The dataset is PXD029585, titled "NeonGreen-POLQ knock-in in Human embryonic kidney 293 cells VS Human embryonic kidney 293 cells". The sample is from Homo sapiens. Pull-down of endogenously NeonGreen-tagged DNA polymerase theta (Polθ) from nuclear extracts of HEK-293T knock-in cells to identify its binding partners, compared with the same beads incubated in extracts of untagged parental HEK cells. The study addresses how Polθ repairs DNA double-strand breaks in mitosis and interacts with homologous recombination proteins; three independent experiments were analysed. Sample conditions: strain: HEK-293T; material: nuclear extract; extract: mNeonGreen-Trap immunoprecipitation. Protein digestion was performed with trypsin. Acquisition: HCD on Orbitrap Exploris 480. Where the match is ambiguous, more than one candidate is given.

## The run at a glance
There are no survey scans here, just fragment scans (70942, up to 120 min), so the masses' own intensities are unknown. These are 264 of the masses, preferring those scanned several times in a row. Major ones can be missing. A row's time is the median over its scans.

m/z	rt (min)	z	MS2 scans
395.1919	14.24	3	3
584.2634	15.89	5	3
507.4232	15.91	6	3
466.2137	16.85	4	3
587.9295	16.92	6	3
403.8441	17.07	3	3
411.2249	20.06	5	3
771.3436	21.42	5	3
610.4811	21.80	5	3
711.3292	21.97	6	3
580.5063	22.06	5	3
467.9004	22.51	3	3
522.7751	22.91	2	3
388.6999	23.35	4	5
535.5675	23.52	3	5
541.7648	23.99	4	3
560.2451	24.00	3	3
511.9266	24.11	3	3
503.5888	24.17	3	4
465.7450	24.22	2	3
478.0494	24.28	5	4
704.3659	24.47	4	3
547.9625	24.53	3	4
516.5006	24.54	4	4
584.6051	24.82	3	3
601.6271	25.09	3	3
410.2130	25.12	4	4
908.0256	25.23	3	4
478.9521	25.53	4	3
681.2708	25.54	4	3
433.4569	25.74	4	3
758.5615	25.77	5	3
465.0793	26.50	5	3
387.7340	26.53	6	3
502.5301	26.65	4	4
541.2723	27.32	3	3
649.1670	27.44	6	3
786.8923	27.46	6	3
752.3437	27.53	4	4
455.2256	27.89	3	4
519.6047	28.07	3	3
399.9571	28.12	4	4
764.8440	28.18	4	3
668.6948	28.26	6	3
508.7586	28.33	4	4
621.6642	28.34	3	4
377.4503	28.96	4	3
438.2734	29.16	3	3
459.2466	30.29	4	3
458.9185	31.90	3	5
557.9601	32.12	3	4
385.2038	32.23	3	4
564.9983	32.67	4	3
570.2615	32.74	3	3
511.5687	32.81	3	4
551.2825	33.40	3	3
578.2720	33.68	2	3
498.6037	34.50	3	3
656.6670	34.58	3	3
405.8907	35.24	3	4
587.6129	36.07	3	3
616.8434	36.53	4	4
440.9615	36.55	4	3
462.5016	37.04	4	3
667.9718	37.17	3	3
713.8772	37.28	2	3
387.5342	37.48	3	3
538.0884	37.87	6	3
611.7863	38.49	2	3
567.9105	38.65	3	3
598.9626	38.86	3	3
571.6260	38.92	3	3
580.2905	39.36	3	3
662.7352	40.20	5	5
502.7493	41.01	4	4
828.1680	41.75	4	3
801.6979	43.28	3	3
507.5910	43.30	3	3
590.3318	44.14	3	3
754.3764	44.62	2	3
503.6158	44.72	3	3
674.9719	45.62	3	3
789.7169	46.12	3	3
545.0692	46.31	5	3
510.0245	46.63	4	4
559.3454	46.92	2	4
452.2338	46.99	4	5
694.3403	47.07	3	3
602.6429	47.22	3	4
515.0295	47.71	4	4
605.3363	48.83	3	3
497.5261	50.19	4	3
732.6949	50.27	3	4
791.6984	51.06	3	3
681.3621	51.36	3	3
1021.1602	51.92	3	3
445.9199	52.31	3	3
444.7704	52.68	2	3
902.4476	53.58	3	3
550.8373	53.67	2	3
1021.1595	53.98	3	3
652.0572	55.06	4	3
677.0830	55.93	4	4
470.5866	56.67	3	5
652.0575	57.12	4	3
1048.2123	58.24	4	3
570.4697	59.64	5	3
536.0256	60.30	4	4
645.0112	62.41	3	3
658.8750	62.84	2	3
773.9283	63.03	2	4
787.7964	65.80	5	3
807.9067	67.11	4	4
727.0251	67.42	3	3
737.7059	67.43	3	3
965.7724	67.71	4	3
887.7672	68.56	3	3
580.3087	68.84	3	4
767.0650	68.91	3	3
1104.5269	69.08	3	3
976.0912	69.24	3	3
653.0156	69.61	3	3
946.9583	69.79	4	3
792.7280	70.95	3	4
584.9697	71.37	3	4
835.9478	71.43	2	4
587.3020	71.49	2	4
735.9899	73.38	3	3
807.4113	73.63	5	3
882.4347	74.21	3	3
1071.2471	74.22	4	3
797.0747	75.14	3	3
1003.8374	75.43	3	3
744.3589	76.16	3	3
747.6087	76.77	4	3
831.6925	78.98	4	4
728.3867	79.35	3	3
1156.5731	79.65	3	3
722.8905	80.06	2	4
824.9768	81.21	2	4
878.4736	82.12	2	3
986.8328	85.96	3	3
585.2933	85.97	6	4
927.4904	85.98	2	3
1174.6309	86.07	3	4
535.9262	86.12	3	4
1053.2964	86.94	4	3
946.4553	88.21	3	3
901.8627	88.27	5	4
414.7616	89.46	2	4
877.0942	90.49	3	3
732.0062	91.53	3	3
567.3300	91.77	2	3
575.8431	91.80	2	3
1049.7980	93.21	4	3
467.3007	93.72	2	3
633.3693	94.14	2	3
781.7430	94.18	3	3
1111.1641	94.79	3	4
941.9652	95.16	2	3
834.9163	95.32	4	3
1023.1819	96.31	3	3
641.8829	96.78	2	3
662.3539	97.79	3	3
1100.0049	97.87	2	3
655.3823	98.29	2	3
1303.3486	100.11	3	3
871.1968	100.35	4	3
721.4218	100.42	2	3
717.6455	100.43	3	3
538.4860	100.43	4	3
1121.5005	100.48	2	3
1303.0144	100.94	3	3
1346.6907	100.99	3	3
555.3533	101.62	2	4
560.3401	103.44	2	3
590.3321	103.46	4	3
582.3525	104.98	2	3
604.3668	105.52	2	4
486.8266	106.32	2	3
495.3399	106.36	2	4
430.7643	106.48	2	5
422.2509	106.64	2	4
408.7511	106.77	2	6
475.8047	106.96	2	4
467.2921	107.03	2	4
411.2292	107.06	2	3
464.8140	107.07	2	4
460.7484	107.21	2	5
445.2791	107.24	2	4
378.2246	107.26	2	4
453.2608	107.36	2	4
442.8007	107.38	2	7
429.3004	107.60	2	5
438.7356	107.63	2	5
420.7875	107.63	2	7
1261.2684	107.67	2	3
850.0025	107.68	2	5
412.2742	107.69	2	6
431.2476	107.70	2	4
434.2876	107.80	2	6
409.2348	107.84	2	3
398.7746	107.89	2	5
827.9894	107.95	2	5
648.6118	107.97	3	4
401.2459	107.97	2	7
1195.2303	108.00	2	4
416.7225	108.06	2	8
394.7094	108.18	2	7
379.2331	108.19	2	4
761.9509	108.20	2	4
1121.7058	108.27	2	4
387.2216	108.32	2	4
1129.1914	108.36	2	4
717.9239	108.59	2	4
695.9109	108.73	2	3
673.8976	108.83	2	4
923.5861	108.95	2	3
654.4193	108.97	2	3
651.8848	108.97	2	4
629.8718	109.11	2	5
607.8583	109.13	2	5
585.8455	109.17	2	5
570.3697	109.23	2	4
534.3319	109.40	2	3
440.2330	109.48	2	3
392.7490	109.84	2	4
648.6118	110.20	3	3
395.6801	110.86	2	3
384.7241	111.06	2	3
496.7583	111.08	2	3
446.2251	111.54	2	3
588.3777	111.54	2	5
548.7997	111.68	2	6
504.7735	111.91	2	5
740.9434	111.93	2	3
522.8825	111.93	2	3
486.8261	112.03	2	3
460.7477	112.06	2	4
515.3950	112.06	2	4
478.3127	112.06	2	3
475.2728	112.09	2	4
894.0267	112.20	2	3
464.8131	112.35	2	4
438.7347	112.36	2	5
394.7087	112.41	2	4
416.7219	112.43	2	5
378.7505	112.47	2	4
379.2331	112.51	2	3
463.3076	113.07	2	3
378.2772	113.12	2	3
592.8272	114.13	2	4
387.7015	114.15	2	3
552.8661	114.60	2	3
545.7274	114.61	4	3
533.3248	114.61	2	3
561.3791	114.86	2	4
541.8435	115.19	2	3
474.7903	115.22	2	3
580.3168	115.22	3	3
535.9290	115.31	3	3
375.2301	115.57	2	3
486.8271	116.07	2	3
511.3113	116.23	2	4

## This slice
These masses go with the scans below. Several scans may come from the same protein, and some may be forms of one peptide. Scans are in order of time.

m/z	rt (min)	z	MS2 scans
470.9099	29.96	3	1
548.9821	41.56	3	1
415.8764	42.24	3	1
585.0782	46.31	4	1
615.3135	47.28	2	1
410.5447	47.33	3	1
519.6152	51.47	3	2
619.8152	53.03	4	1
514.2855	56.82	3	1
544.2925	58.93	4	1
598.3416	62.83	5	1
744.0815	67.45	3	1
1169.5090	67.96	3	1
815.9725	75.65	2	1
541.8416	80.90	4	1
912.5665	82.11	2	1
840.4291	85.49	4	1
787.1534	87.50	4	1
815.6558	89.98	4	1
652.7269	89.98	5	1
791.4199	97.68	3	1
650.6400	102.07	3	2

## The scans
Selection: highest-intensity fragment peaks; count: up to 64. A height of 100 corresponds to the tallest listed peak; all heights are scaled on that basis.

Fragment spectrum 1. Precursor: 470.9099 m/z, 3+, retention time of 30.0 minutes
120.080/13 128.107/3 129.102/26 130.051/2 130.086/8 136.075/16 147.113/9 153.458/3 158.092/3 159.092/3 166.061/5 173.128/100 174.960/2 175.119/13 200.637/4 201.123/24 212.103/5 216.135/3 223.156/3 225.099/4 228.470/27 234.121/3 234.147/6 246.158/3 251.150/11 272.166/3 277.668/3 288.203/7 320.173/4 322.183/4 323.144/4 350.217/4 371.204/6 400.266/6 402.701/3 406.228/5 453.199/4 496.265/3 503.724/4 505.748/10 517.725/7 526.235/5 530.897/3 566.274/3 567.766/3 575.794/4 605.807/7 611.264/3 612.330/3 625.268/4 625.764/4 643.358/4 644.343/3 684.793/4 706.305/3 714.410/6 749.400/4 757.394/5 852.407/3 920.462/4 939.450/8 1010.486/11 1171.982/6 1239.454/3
Marked peaks:
129.102	y1-H2O
130.086	y1-NH3
147.113	y1
173.128	a2
201.123	b2
216.135	y2-H2O
223.156	internal-LH-CO
225.099	internal-HS
234.147	y2
251.150	internal-LH
371.204	y3
505.748	y9++
605.807	y11++
749.400	y6
852.407	y7
939.450	y8
1010.486	y9
What it could be:
- SISLASCHQLHSK [near certain, 99%]
Protein: Small subunit processome component 20 homolog (UTP20, O75691)

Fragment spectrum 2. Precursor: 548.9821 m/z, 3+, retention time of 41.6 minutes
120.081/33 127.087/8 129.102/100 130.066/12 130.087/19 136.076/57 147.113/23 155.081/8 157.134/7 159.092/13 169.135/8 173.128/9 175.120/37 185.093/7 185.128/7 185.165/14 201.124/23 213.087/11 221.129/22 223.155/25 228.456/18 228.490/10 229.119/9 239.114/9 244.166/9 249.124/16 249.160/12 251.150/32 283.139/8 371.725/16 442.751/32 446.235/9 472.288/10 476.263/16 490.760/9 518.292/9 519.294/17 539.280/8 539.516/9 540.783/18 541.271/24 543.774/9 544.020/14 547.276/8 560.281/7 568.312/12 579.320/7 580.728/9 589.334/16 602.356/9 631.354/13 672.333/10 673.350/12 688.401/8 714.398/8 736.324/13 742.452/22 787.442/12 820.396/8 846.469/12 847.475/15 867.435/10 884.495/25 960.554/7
Marked peaks:
120.081	imm. F
129.102	y1-H2O
130.087	y1-NH3
147.113	y1
371.725	y7++
589.334	b5
688.401	b6
714.398	y13-H2O++
742.452	y7
What it could be:
- KALEFVTNPDIAAKK [very likely, 90%]
Protein: Small subunit processome component 20 homolog (UTP20, O75691)

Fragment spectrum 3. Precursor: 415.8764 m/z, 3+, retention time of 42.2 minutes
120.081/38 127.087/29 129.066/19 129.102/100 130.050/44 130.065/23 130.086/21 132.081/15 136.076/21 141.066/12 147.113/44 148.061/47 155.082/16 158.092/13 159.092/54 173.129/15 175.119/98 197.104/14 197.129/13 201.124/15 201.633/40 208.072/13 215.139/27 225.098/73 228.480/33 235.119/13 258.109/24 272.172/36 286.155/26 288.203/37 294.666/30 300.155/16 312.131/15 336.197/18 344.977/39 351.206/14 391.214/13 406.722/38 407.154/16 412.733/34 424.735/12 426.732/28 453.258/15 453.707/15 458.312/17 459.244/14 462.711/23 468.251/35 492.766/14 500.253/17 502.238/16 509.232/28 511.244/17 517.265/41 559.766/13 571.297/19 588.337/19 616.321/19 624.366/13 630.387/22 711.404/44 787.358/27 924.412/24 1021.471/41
Marked peaks:
130.050	y1-H2O
148.061	y1
197.104	a2
225.098	b2
312.131	b3
391.214	b7++
426.732	b8++
500.253	b9++
What it could be:
- SHSLKDLAM[Oxidation]VE [near certain, 99%]
Protein: Small subunit processome component 20 homolog (UTP20, O75691)

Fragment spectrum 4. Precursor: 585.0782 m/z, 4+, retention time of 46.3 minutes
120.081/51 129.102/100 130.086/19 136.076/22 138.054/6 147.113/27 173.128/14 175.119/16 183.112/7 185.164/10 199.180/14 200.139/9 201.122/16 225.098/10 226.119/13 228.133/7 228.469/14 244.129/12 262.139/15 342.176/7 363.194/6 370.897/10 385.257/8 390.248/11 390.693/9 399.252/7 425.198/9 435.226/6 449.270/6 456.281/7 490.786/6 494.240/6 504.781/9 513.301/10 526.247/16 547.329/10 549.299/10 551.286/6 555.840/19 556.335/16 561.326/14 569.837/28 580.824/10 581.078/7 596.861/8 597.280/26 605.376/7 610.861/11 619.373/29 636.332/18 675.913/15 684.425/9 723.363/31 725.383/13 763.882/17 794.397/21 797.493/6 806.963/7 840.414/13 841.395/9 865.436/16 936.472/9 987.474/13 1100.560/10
Marked peaks:
120.081	imm. F
175.119	y1
561.326	b9-NH3++
569.837	b9++
580.824	p-NH3++++
581.078	p-NH3++++ isotope
725.383	y13++
What it could be:
- KLFTIERLHLPPDLSDTVSR [toss-up, 40%]
Protein: Elongator complex protein 4 (ELP4, Q96EB1), if the peptide is right
Another precursor seems to contribute: VTVGDAATTAAASSSSVTR/3 at m/z 584.63, with b2 201.122, y5 549.299, y6 636.332, y7 723.363, y8 794.397, y9 865.436, y10 936.472

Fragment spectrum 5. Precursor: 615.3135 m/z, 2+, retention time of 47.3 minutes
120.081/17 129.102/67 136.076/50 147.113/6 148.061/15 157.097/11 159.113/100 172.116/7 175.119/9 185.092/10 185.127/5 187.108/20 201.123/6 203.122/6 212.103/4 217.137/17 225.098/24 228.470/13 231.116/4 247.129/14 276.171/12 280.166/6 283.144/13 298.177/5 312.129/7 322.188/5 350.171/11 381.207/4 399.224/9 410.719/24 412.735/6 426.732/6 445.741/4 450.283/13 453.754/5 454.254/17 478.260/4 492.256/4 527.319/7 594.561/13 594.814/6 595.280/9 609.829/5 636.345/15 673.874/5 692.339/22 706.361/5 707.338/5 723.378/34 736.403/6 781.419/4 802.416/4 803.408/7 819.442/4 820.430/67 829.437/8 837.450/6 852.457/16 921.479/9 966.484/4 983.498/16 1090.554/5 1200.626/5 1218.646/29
Relative to scan 3, this peptide measures about 15.99 Da lighter. The peaks in common include that scan's b2, b3, b8++ and y1. Shifted by that mass, divided by the ion's charge: scan 3's b9++ to 492.256.
Marked peaks:
148.061	y1
225.098	b2
247.129	y2
312.129	b3
426.732	b8++
492.256	b9++
781.419	b7
852.457	b8
983.498	b9
What it could be:
- SHSLKDLAMVE [very likely, 90%]
Protein: Small subunit processome component 20 homolog (UTP20, O75691)
Another precursor seems to contribute: SVYFKPSLTPSGEFRK/3 at m/z 615.00, with y1 147.113, b2 187.108, b3 350.171, y3 450.283, y5 636.345, y6 723.378, y7 820.430, y8 921.479, y11 1218.646

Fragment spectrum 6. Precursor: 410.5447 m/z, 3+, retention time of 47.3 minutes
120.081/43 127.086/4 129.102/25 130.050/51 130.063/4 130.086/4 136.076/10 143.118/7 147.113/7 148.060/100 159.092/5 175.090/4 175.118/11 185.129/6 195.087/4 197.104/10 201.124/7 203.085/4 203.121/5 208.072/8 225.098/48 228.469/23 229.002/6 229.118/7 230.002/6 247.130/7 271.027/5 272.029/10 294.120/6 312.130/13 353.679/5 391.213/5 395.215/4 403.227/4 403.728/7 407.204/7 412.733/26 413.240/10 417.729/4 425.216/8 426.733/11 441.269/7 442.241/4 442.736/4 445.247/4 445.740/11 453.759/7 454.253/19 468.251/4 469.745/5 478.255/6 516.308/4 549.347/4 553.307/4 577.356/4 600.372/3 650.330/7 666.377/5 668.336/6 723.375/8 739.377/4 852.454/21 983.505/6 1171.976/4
Same neutral mass as scan 5, in a different charge state and at about the same time. The peaks in common include that scan's b2, b3, b8, b8++, b9, y1 and y2.
Marked peaks:
130.050	y1-H2O
148.060	y1
175.090	internal-AM-CO
185.129	internal-LA
197.104	a2
201.124	internal-SL
203.085	internal-AM
225.098	b2
229.118	y2-H2O
247.130	y2
294.120	b3-H2O
312.130	b3
391.213	b7++
407.204	b4-H2O
417.729	b8-H2O++
425.216	b4
426.733	b8++
553.307	b5
650.330	b6-H2O
668.336	b6
852.454	b8
983.505	b9
What it could be:
- SHSLKDLAMVE [near certain, 99%]
Protein: Small subunit processome component 20 homolog (UTP20, O75691)

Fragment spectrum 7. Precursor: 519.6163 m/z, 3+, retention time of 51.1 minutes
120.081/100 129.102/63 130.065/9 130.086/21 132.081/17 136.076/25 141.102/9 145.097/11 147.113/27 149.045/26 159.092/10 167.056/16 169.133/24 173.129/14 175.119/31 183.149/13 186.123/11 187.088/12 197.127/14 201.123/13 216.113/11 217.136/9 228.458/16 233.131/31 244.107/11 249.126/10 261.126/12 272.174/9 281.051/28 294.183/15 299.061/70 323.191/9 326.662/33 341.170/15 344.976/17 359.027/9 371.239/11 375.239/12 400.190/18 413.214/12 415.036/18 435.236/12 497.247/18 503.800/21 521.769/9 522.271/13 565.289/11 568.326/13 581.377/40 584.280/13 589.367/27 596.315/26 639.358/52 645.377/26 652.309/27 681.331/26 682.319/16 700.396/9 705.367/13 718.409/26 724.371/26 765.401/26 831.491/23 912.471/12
Marked peaks:
120.081	imm. F
145.097	a2
175.119	y1
323.191	y5++
326.662	b6++
371.239	y3-CH4SO
435.236	y3
581.377	y5-CH4SO
645.377	y5
765.401	b7
912.471	b8
What it could be:
- TAHRADLFPILM[Oxidation]R [very likely, 90%]
Protein: Small subunit processome component 20 homolog (UTP20, O75691)

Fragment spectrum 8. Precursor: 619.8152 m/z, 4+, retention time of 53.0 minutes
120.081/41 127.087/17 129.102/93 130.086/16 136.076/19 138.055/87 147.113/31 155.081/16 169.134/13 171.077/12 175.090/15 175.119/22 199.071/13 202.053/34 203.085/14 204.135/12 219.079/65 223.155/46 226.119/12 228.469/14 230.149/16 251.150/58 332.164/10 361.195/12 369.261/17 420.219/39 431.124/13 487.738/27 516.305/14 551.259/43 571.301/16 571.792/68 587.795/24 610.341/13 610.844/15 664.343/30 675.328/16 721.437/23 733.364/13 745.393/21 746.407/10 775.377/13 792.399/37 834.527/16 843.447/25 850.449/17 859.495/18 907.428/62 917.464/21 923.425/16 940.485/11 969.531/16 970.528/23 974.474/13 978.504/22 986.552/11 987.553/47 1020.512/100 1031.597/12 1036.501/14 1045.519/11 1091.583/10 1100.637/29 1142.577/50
Marked peaks:
120.081	imm. F
175.119	y1
199.071	b2-H2O
431.124	b4-H2O
571.792	y9++
675.328	y5
745.393	y12++
843.447	y14++
917.464	y7
1045.519	y8
1142.577	y9
What it could be:
- ESECITKPVSFLPQNKEEIER [very likely, 90%]
Protein: Small subunit processome component 20 homolog (UTP20, O75691)
Another precursor seems to contribute: AM[Oxidation]LDQLMGTSR/2 at m/z 619.80, with b2 219.079, b3 332.164, y4 420.219, y5 551.259, y6 664.343, y7 792.399, y8 907.428, y9 1020.512

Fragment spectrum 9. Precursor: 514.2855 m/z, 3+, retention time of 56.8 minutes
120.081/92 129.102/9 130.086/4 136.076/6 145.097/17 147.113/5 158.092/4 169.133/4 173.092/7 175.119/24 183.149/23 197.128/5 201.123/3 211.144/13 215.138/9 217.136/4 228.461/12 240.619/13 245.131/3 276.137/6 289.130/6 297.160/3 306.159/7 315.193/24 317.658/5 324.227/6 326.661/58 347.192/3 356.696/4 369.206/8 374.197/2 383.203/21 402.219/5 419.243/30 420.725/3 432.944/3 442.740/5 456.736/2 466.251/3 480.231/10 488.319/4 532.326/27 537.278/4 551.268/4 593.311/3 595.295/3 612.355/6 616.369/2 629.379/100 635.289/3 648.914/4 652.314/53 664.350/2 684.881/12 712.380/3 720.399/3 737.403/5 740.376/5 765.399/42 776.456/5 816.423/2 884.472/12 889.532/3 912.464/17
Compared with scan 7, this peptide measures about 15.99 Da lighter. The peaks in common include that scan's b6++, b7, b8 and y1. Shifted by that mass, divided by the ion's charge: scan 7's y3 to 419.243, y5 to 629.379, y5++ to 315.193.
Marked peaks:
120.081	imm. F
145.097	a2
158.092	y1-NH3
173.092	b2
175.119	y1
183.149	internal-PI-CO
211.144	internal-PI
217.136	internal-LM-CO
245.131	internal-LM
289.130	y2-NH3
306.159	y2
315.193	y5++
317.658	b6-H2O++
324.227	internal-PIL
326.661	b6++
374.197	b7-H2O++
383.203	b7++
402.219	y3-NH3
419.243	y3
456.736	b8++
466.251	b4
480.231	internal-HRAD
532.326	y4
612.355	y5-NH3
629.379	y5
635.289	b6-NH3
652.314	b6
684.881	y11++
720.399	y12++
737.403	a7
765.399	b7
884.472	a8
889.532	y7
912.464	b8
What it could be:
- TAHRADLFPILMR [near certain, 99%]
Protein: Small subunit processome component 20 homolog (UTP20, O75691)

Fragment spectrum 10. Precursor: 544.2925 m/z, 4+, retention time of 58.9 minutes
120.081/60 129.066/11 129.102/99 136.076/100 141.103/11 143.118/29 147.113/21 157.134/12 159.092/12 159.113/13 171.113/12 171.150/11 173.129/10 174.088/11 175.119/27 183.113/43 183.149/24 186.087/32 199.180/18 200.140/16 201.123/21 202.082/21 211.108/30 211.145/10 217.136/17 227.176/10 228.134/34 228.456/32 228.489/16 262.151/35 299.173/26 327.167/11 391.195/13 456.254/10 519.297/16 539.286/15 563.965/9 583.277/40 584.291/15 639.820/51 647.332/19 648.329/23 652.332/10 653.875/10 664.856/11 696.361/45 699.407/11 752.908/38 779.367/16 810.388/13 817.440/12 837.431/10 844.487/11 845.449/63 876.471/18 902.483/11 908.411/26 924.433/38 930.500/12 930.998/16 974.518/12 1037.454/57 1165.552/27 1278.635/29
Marked peaks:
143.118	internal-GL-CO
171.113	internal-GL
174.088	internal-NS-CO
175.119	y1
186.087	internal-GQ
199.180	internal-LI-CO
200.140	a2
202.082	internal-NS
211.108	b2-NH3
227.176	internal-LI
228.134	b2
262.151	y2
299.173	internal-LGQ
391.195	y3
519.297	y4
563.965	y14+++
583.277	y9++
639.820	y10++
648.329	y5
652.332	b7-H2O
696.361	y11++
752.908	y12++
779.367	y6
845.449	y14++
908.411	y7
930.500	y16++
930.998	y16++ isotope
1037.454	y8
1165.552	y9
1278.635	y10
What it could be:
- LNSGLGQLILKEEMEKESR [near certain, 99%]
Protein: Actin-binding LIM protein 1 (ABLIM1, O14639)

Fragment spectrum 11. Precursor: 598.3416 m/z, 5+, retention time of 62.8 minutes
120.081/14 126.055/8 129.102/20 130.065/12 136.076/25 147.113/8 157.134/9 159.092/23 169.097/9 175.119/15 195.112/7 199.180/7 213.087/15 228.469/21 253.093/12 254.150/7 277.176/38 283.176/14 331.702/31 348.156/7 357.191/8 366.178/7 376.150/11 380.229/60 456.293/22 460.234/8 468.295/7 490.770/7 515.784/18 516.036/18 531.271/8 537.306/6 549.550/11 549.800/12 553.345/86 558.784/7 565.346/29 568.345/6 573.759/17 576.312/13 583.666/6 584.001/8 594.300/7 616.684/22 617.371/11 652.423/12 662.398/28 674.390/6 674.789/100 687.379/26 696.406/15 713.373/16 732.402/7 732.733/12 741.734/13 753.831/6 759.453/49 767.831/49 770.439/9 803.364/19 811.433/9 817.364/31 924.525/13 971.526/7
Marked peaks:
136.076	imm. Y
175.119	y1
253.093	b2
277.176	y5++
357.191	b6++
366.178	b3
376.150	internal-PDY
456.293	y4
490.770	b9++
553.345	y5
576.312	b5
583.666	b16+++
584.001	b16+++ isotope
616.684	b17+++
687.379	b19+++
713.373	b6
741.734	b20+++
924.525	b17++
What it could be:
- HDLPLHPAVVKPHLGHVPDYLVPPALR [near certain, 99%]
Protein: Probable ATP-dependent RNA helicase DDX56 (DDX56, Q9NY93)

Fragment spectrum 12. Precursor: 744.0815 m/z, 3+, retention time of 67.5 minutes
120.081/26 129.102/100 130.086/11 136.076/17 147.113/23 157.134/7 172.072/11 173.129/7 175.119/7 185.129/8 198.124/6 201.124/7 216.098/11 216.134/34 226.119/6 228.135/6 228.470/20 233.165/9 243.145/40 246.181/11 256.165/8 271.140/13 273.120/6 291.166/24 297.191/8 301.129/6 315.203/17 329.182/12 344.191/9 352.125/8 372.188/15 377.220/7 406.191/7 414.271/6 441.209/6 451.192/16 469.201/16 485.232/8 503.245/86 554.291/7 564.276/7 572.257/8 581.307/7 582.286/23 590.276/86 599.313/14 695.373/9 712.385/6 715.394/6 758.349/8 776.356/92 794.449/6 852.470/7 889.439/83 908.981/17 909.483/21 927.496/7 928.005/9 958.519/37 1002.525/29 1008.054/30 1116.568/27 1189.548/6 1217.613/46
Marked peaks:
120.081	imm. F
129.102	y1-H2O
130.086	y1-NH3
147.113	y1
198.124	b2-H2O
216.134	b2
246.181	y2
297.191	b3-H2O
315.203	b3
377.220	y3
414.271	b4
794.449	y14++
908.981	y16++
909.483	y16++ isotope
958.519	y17++
1008.054	y18++
What it could be:
- SKVVNDEEVVRVPLAFAMVK [very likely, 90%]
Protein: Small subunit processome component 20 homolog (UTP20, O75691)
Another precursor seems to contribute: GGGVTNLLWSPDGSK/2 at m/z 744.38, with b3 172.072, b4 271.140, y3 291.166, b5 372.188, y4 406.191, y5 503.245, y6 590.276, b7 599.313, y7 776.356, y8 889.439, y9 1002.525, y10 1116.568, y11 1217.613

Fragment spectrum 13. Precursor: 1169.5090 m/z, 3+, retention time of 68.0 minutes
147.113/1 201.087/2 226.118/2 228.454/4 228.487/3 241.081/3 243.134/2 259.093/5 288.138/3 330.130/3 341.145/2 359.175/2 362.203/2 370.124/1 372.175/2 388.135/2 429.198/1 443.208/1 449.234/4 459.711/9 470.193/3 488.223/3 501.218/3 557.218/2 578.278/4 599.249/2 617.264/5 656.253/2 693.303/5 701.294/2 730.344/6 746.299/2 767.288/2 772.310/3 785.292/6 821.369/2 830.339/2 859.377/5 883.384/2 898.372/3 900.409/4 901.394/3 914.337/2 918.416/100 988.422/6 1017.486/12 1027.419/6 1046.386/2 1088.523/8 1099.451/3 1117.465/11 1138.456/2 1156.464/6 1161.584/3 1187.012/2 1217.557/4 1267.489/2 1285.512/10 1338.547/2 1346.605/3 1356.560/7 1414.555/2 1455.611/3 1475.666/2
Marked peaks:
147.113	y1
201.087	internal-AE
226.118	internal-PQ
241.081	internal-EE-H2O
243.134	internal-EI
259.093	internal-EE
288.138	b3
330.130	internal-AEE
341.145	internal-PQD
359.175	b4
362.203	y3
370.124	internal-EEE-H2O
372.175	internal-EEI
388.135	internal-EEE
429.198	internal-VAEE
449.234	y4
459.711	y8++
488.223	b5
501.218	internal-EEIE
557.218	internal-PQDES
578.278	y5
599.249	b6-H2O
617.264	b6
693.303	y6
730.344	b7
821.369	y7
859.377	b8
900.409	y8-H2O
901.394	y8-NH3
918.416	y8
988.422	b9
1017.486	y9
1088.523	y10
1099.451	b10-H2O
1117.465	b10
1217.557	y11
1346.605	y12
1475.666	y13
What it could be:
- GMVAEEIEEEP[Oxidation]AAGDDEELEEEAVPQDESSQK at M+1 [very likely, 90%]
Protein: Small subunit processome component 20 homolog (UTP20, O75691)

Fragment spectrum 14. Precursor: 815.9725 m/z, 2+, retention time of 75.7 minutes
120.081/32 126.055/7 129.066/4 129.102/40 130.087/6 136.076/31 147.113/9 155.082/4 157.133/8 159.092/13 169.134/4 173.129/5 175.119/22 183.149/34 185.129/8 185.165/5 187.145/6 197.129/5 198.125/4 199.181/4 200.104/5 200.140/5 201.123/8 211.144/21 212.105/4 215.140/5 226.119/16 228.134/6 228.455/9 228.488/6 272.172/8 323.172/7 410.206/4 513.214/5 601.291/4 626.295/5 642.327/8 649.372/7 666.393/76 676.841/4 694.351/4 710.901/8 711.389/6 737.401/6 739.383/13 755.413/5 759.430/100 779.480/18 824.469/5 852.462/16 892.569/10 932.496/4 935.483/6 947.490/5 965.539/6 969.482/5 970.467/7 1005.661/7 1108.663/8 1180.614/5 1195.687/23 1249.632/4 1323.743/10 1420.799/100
Marked peaks:
169.134	internal-PV-CO
175.119	y1
183.149	a2
197.129	internal-PV
198.125	internal-PQ-CO
211.144	b2
226.119	internal-PQ
323.172	internal-PPQ
410.206	internal-PPQS
513.214	internal-PPQSC
626.295	b6
642.327	internal-PQSCLL
649.372	y6-NH3
666.393	y6
710.901	y13++
711.389	a7
739.383	b7
759.430	y14++
779.480	y7
824.469	a8
852.462	b8
892.569	y8
965.539	b9
1005.661	y9
1108.663	y10
1195.687	y11
1323.743	y12
1420.799	y13
What it could be:
- LPPQSCLLLPPTPVR [near certain, 99%]
Protein: Small subunit processome component 20 homolog (UTP20, O75691)

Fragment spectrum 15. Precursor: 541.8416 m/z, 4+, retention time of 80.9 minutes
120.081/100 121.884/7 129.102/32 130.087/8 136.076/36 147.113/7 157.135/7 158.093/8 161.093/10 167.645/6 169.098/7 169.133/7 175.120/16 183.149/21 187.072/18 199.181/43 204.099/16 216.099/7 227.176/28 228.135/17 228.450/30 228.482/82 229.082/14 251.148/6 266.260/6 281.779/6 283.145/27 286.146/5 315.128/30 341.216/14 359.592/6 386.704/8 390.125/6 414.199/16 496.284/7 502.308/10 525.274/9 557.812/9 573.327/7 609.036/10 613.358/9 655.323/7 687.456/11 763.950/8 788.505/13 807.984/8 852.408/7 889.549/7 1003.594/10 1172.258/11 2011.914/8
Marked peaks:
158.093	y1-NH3
175.120	y1
199.181	a2
227.176	b2
496.284	y13+++
502.308	y9++
557.812	y10-NH3++
609.036	y16+++
687.456	y6
788.505	y7
807.984	y14++
889.549	y8
1003.594	y9
What it could be:
- LILPLKEILQNTTSLKLAR [near certain, 99%]
Protein: Small subunit processome component 20 homolog (UTP20, O75691)

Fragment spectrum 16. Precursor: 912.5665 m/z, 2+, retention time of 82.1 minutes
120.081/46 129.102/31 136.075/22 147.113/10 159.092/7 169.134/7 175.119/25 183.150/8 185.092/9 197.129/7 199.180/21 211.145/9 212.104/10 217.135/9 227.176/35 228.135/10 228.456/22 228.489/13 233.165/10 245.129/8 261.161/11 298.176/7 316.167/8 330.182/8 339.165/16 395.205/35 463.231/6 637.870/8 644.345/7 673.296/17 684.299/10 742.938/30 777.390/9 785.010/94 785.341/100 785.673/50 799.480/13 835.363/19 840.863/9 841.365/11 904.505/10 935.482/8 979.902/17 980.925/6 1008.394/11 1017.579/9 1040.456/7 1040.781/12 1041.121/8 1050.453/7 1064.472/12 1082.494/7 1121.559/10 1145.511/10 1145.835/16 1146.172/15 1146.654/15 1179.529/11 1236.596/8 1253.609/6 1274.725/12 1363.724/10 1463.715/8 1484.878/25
Marked peaks:
129.102	y1-H2O
147.113	y1
199.180	a2
227.176	b2
637.870	y11++
742.938	y13++
799.480	y14++
904.505	y8
1017.579	y9
1146.654	y10
1274.725	y11
1484.878	y13
What it could be:
- LILPLKEILQNTTSLK [very likely, 90%]
Protein: Small subunit processome component 20 homolog (UTP20, O75691)

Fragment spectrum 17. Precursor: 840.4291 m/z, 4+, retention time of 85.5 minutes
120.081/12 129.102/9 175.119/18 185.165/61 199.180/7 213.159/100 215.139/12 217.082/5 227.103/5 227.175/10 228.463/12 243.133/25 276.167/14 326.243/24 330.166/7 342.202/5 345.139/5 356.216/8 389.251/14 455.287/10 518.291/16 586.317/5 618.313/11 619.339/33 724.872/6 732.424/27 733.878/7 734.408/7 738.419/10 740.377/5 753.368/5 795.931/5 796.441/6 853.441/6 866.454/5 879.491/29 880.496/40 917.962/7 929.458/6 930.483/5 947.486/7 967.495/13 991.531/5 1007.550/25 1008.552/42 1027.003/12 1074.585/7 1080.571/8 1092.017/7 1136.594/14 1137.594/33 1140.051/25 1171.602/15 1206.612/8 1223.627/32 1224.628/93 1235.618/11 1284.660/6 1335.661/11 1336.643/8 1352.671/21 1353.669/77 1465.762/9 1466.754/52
Marked peaks:
120.081	imm. F
175.119	y1
199.180	a2
227.175	b2
738.419	y13++
740.377	b6
795.931	y14++
853.441	y15++
917.962	y16++
967.495	b8
1027.003	y18++
1140.051	y20++
What it could be:
- ILNHFDVQLPESMEDDGLSERQSVFAILR [very likely, 90%]
Protein: Small subunit processome component 20 homolog (UTP20, O75691)
Another precursor seems to contribute: VLLESEQFLTELTR/2 at m/z 839.46, with b2 213.159, y2 276.167, b3 326.243, y3 389.251, b4 455.287, y4 518.291, y5 619.339, y6 732.424, y7 879.491, y8 1007.550, y9 1136.594, y10 1223.627, y11 1352.671

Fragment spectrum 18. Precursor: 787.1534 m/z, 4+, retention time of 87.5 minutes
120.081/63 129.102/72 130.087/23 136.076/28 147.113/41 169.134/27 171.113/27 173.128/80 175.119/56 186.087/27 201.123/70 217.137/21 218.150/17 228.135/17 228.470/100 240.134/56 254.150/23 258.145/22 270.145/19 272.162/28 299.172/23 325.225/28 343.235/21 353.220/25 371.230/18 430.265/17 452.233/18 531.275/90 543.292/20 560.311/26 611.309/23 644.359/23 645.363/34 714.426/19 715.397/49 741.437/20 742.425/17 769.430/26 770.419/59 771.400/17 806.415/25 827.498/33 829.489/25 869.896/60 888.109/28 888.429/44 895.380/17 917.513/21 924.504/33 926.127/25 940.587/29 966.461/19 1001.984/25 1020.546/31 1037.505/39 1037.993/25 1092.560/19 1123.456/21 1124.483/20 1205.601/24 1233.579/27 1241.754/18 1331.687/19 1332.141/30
Marked peaks:
120.081	imm. F
129.102	y1-H2O
130.087	y1-NH3
147.113	y1
171.113	b2
254.150	b3-H2O
258.145	y2-H2O
272.162	b3
343.235	a4
353.220	b4-H2O
371.230	b4
869.896	y14++
888.109	y22+++
895.380	y7
1233.579	y20++
What it could be:
- LGTVLPVIEKEIDPENFKDIMEETEEK [very likely, 90%]
Protein: Small subunit processome component 20 homolog (UTP20, O75691)

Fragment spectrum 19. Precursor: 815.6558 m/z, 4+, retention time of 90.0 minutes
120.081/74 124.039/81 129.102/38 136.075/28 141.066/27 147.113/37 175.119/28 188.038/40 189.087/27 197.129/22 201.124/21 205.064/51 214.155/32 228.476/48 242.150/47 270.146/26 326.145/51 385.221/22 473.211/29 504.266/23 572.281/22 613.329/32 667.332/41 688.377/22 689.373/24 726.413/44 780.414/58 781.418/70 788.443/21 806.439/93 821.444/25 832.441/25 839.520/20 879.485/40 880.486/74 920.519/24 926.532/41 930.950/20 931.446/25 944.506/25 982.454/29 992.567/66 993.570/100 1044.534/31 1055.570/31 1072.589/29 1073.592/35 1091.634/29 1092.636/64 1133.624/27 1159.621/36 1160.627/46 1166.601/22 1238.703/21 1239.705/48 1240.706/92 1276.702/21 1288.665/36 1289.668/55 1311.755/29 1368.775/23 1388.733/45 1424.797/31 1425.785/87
Marked peaks:
120.081	imm. F
129.102	y1-H2O
136.075	imm. Y
147.113	y1
189.087	b2
270.146	b3-H2O
385.221	y3
613.329	y5
726.413	y6
926.532	y8
930.950	b16++
931.446	b16++ isotope
982.454	b17++
1055.570	y9
1166.601	y10-NH3
What it could be:
- STVSYISKEHFGTFFECLQESLLDLHTK [very likely, 90%]
Protein: Small subunit processome component 20 homolog (UTP20, O75691)
Another precursor seems to contribute: GM[Oxidation]GGAFVLVLYDEIK/2 at m/z 814.42, with b2 205.064, y4 504.266, y5 667.332, y6 780.414, y7 879.485, y8 992.567, y9 1091.634, y10 1238.703

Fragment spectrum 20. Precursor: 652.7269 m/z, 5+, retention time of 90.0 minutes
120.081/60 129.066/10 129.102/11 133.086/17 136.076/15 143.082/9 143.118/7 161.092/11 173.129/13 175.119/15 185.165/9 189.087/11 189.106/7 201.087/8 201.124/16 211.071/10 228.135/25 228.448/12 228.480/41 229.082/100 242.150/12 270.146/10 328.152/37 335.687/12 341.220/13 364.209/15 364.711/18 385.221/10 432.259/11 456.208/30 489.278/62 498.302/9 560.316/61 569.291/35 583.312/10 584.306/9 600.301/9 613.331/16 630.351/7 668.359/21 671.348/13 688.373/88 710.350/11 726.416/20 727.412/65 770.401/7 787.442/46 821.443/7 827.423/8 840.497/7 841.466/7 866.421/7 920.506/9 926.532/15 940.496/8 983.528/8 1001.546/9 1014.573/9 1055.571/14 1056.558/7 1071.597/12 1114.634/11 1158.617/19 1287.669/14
The same neutral mass as scan 19, in a different charge state and at about the same time. Recurring here: scan 19's b2, y3, y5, y6, y8 and y9.
Marked peaks:
120.081	imm. F
129.102	y1-H2O
136.076	imm. Y
161.092	a2
189.087	b2
270.146	b3-H2O
385.221	y3
498.302	y4
583.312	y10-H2O++
613.331	y5
710.350	b13-H2O++
726.416	y6
866.421	b15++
926.532	y8
1055.571	y9
What it could be:
- STVSYISKEHFGTFFECLQESLLDLHTK [very likely, 90%]
Protein: Small subunit processome component 20 homolog (UTP20, O75691)

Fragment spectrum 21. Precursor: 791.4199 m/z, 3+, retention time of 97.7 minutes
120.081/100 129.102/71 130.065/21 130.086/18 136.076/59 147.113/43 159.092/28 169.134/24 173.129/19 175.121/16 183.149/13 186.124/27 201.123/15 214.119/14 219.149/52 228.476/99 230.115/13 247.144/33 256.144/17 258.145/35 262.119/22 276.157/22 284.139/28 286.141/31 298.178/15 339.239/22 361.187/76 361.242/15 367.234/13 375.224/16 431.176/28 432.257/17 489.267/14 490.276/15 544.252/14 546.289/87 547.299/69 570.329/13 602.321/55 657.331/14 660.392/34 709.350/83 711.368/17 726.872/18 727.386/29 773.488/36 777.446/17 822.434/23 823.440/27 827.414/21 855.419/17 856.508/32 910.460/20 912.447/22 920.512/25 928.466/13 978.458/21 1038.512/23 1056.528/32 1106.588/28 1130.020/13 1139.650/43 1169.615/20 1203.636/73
Marked peaks:
129.102	y1-H2O
130.086	y1-NH3
147.113	y1
159.092	imm. W
298.178	internal-PVT
339.239	a4
361.242	y3
367.234	b4
431.176	internal-PWM[Oxidation]
547.299	y5
570.329	y10-CH4SO++
602.321	y10++
660.392	y6
773.488	y7
827.414	b8
856.508	y8-CH4SO
910.460	b9-H2O
920.512	y8
928.466	b9
1038.512	b10-H2O
1056.528	b10
1106.588	y9
1139.650	y10-CH4SO
1169.615	b11
1203.636	y10
What it could be:
- LGPVTETETQLPWM[Oxidation]LIGETLK [near certain, 99%]
Protein: Small subunit processome component 20 homolog (UTP20, O75691)

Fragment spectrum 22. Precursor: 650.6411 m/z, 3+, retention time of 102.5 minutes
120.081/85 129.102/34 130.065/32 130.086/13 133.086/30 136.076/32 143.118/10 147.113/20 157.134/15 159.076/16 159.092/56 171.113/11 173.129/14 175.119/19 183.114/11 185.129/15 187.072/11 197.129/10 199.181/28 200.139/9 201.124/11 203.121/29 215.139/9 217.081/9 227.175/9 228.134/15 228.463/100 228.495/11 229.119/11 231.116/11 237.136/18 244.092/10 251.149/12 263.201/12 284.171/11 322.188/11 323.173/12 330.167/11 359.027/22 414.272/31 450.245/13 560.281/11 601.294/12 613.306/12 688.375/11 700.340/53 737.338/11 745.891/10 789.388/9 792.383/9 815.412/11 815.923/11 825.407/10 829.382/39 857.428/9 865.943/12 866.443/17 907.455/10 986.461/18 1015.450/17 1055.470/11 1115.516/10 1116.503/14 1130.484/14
Marked peaks:
120.081	imm. F
136.076	imm. Y
159.092	imm. W
175.119	y1
203.121	a2
231.116	b2
322.188	y2
330.167	internal-TDI
450.245	y3
560.281	b5
613.306	y4
700.340	y5
829.382	y6
1015.450	y7
1130.484	y8
What it could be:
- MVTDIFLDWESYQFR [near certain, 99%]
Protein: Small subunit processome component 20 homolog (UTP20, O75691)

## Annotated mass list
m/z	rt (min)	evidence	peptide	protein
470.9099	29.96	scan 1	SISLASCHQLHSK	UTP20
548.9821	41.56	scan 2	KALEFVTNPDIAAKK	UTP20
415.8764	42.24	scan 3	SHSLKDLAM[Oxidation]VE	UTP20
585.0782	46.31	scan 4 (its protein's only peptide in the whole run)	KLFTIERLHLPPDLSDTVSR (only a guess)	ELP4, if the peptide is right (rests on one peptide)
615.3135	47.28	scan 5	SHSLKDLAMVE	UTP20
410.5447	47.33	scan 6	SHSLKDLAMVE	UTP20
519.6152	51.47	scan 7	TAHRADLFPILM[Oxidation]R	UTP20
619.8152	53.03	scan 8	ESECITKPVSFLPQNKEEIER	UTP20
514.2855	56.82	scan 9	TAHRADLFPILMR	UTP20
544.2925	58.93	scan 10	LNSGLGQLILKEEMEKESR	ABLIM1
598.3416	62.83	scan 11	HDLPLHPAVVKPHLGHVPDYLVPPALR	DDX56
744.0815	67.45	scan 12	SKVVNDEEVVRVPLAFAMVK	UTP20
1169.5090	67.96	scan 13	GMVAEEIEEEP[Oxidation]AAGDDEELEEEAVPQDESSQK at M+1	UTP20
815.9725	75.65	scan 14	LPPQSCLLLPPTPVR	UTP20
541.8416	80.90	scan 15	LILPLKEILQNTTSLKLAR	UTP20
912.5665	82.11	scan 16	LILPLKEILQNTTSLK	UTP20
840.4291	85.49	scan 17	ILNHFDVQLPESMEDDGLSERQSVFAILR	UTP20
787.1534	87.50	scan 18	LGTVLPVIEKEIDPENFKDIMEETEEK	UTP20
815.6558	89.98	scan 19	STVSYISKEHFGTFFECLQESLLDLHTK	UTP20
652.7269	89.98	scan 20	STVSYISKEHFGTFFECLQESLLDLHTK	UTP20
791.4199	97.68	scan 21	LGPVTETETQLPWM[Oxidation]LIGETLK	UTP20
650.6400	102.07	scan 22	MVTDIFLDWESYQFR	UTP20

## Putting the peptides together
- Scans 1, 2, 3, 5, 6, 7, 8, 9, 12, 13, 14, 15, 16, 17, 18, 19, 20, 21 and 22: 15 peptides of Small subunit processome component 20 homolog (UTP20, O75691). These scans cover residues 254-274, 279-306, 652-680, 873-904, 1002-1014, 1158-1172, 1754-1774, 1810-1829, 1980-1998, 2053-2067, 2403-2429, 2531-2543, 2731-2745 and 2775-2785 of its 2785 residues.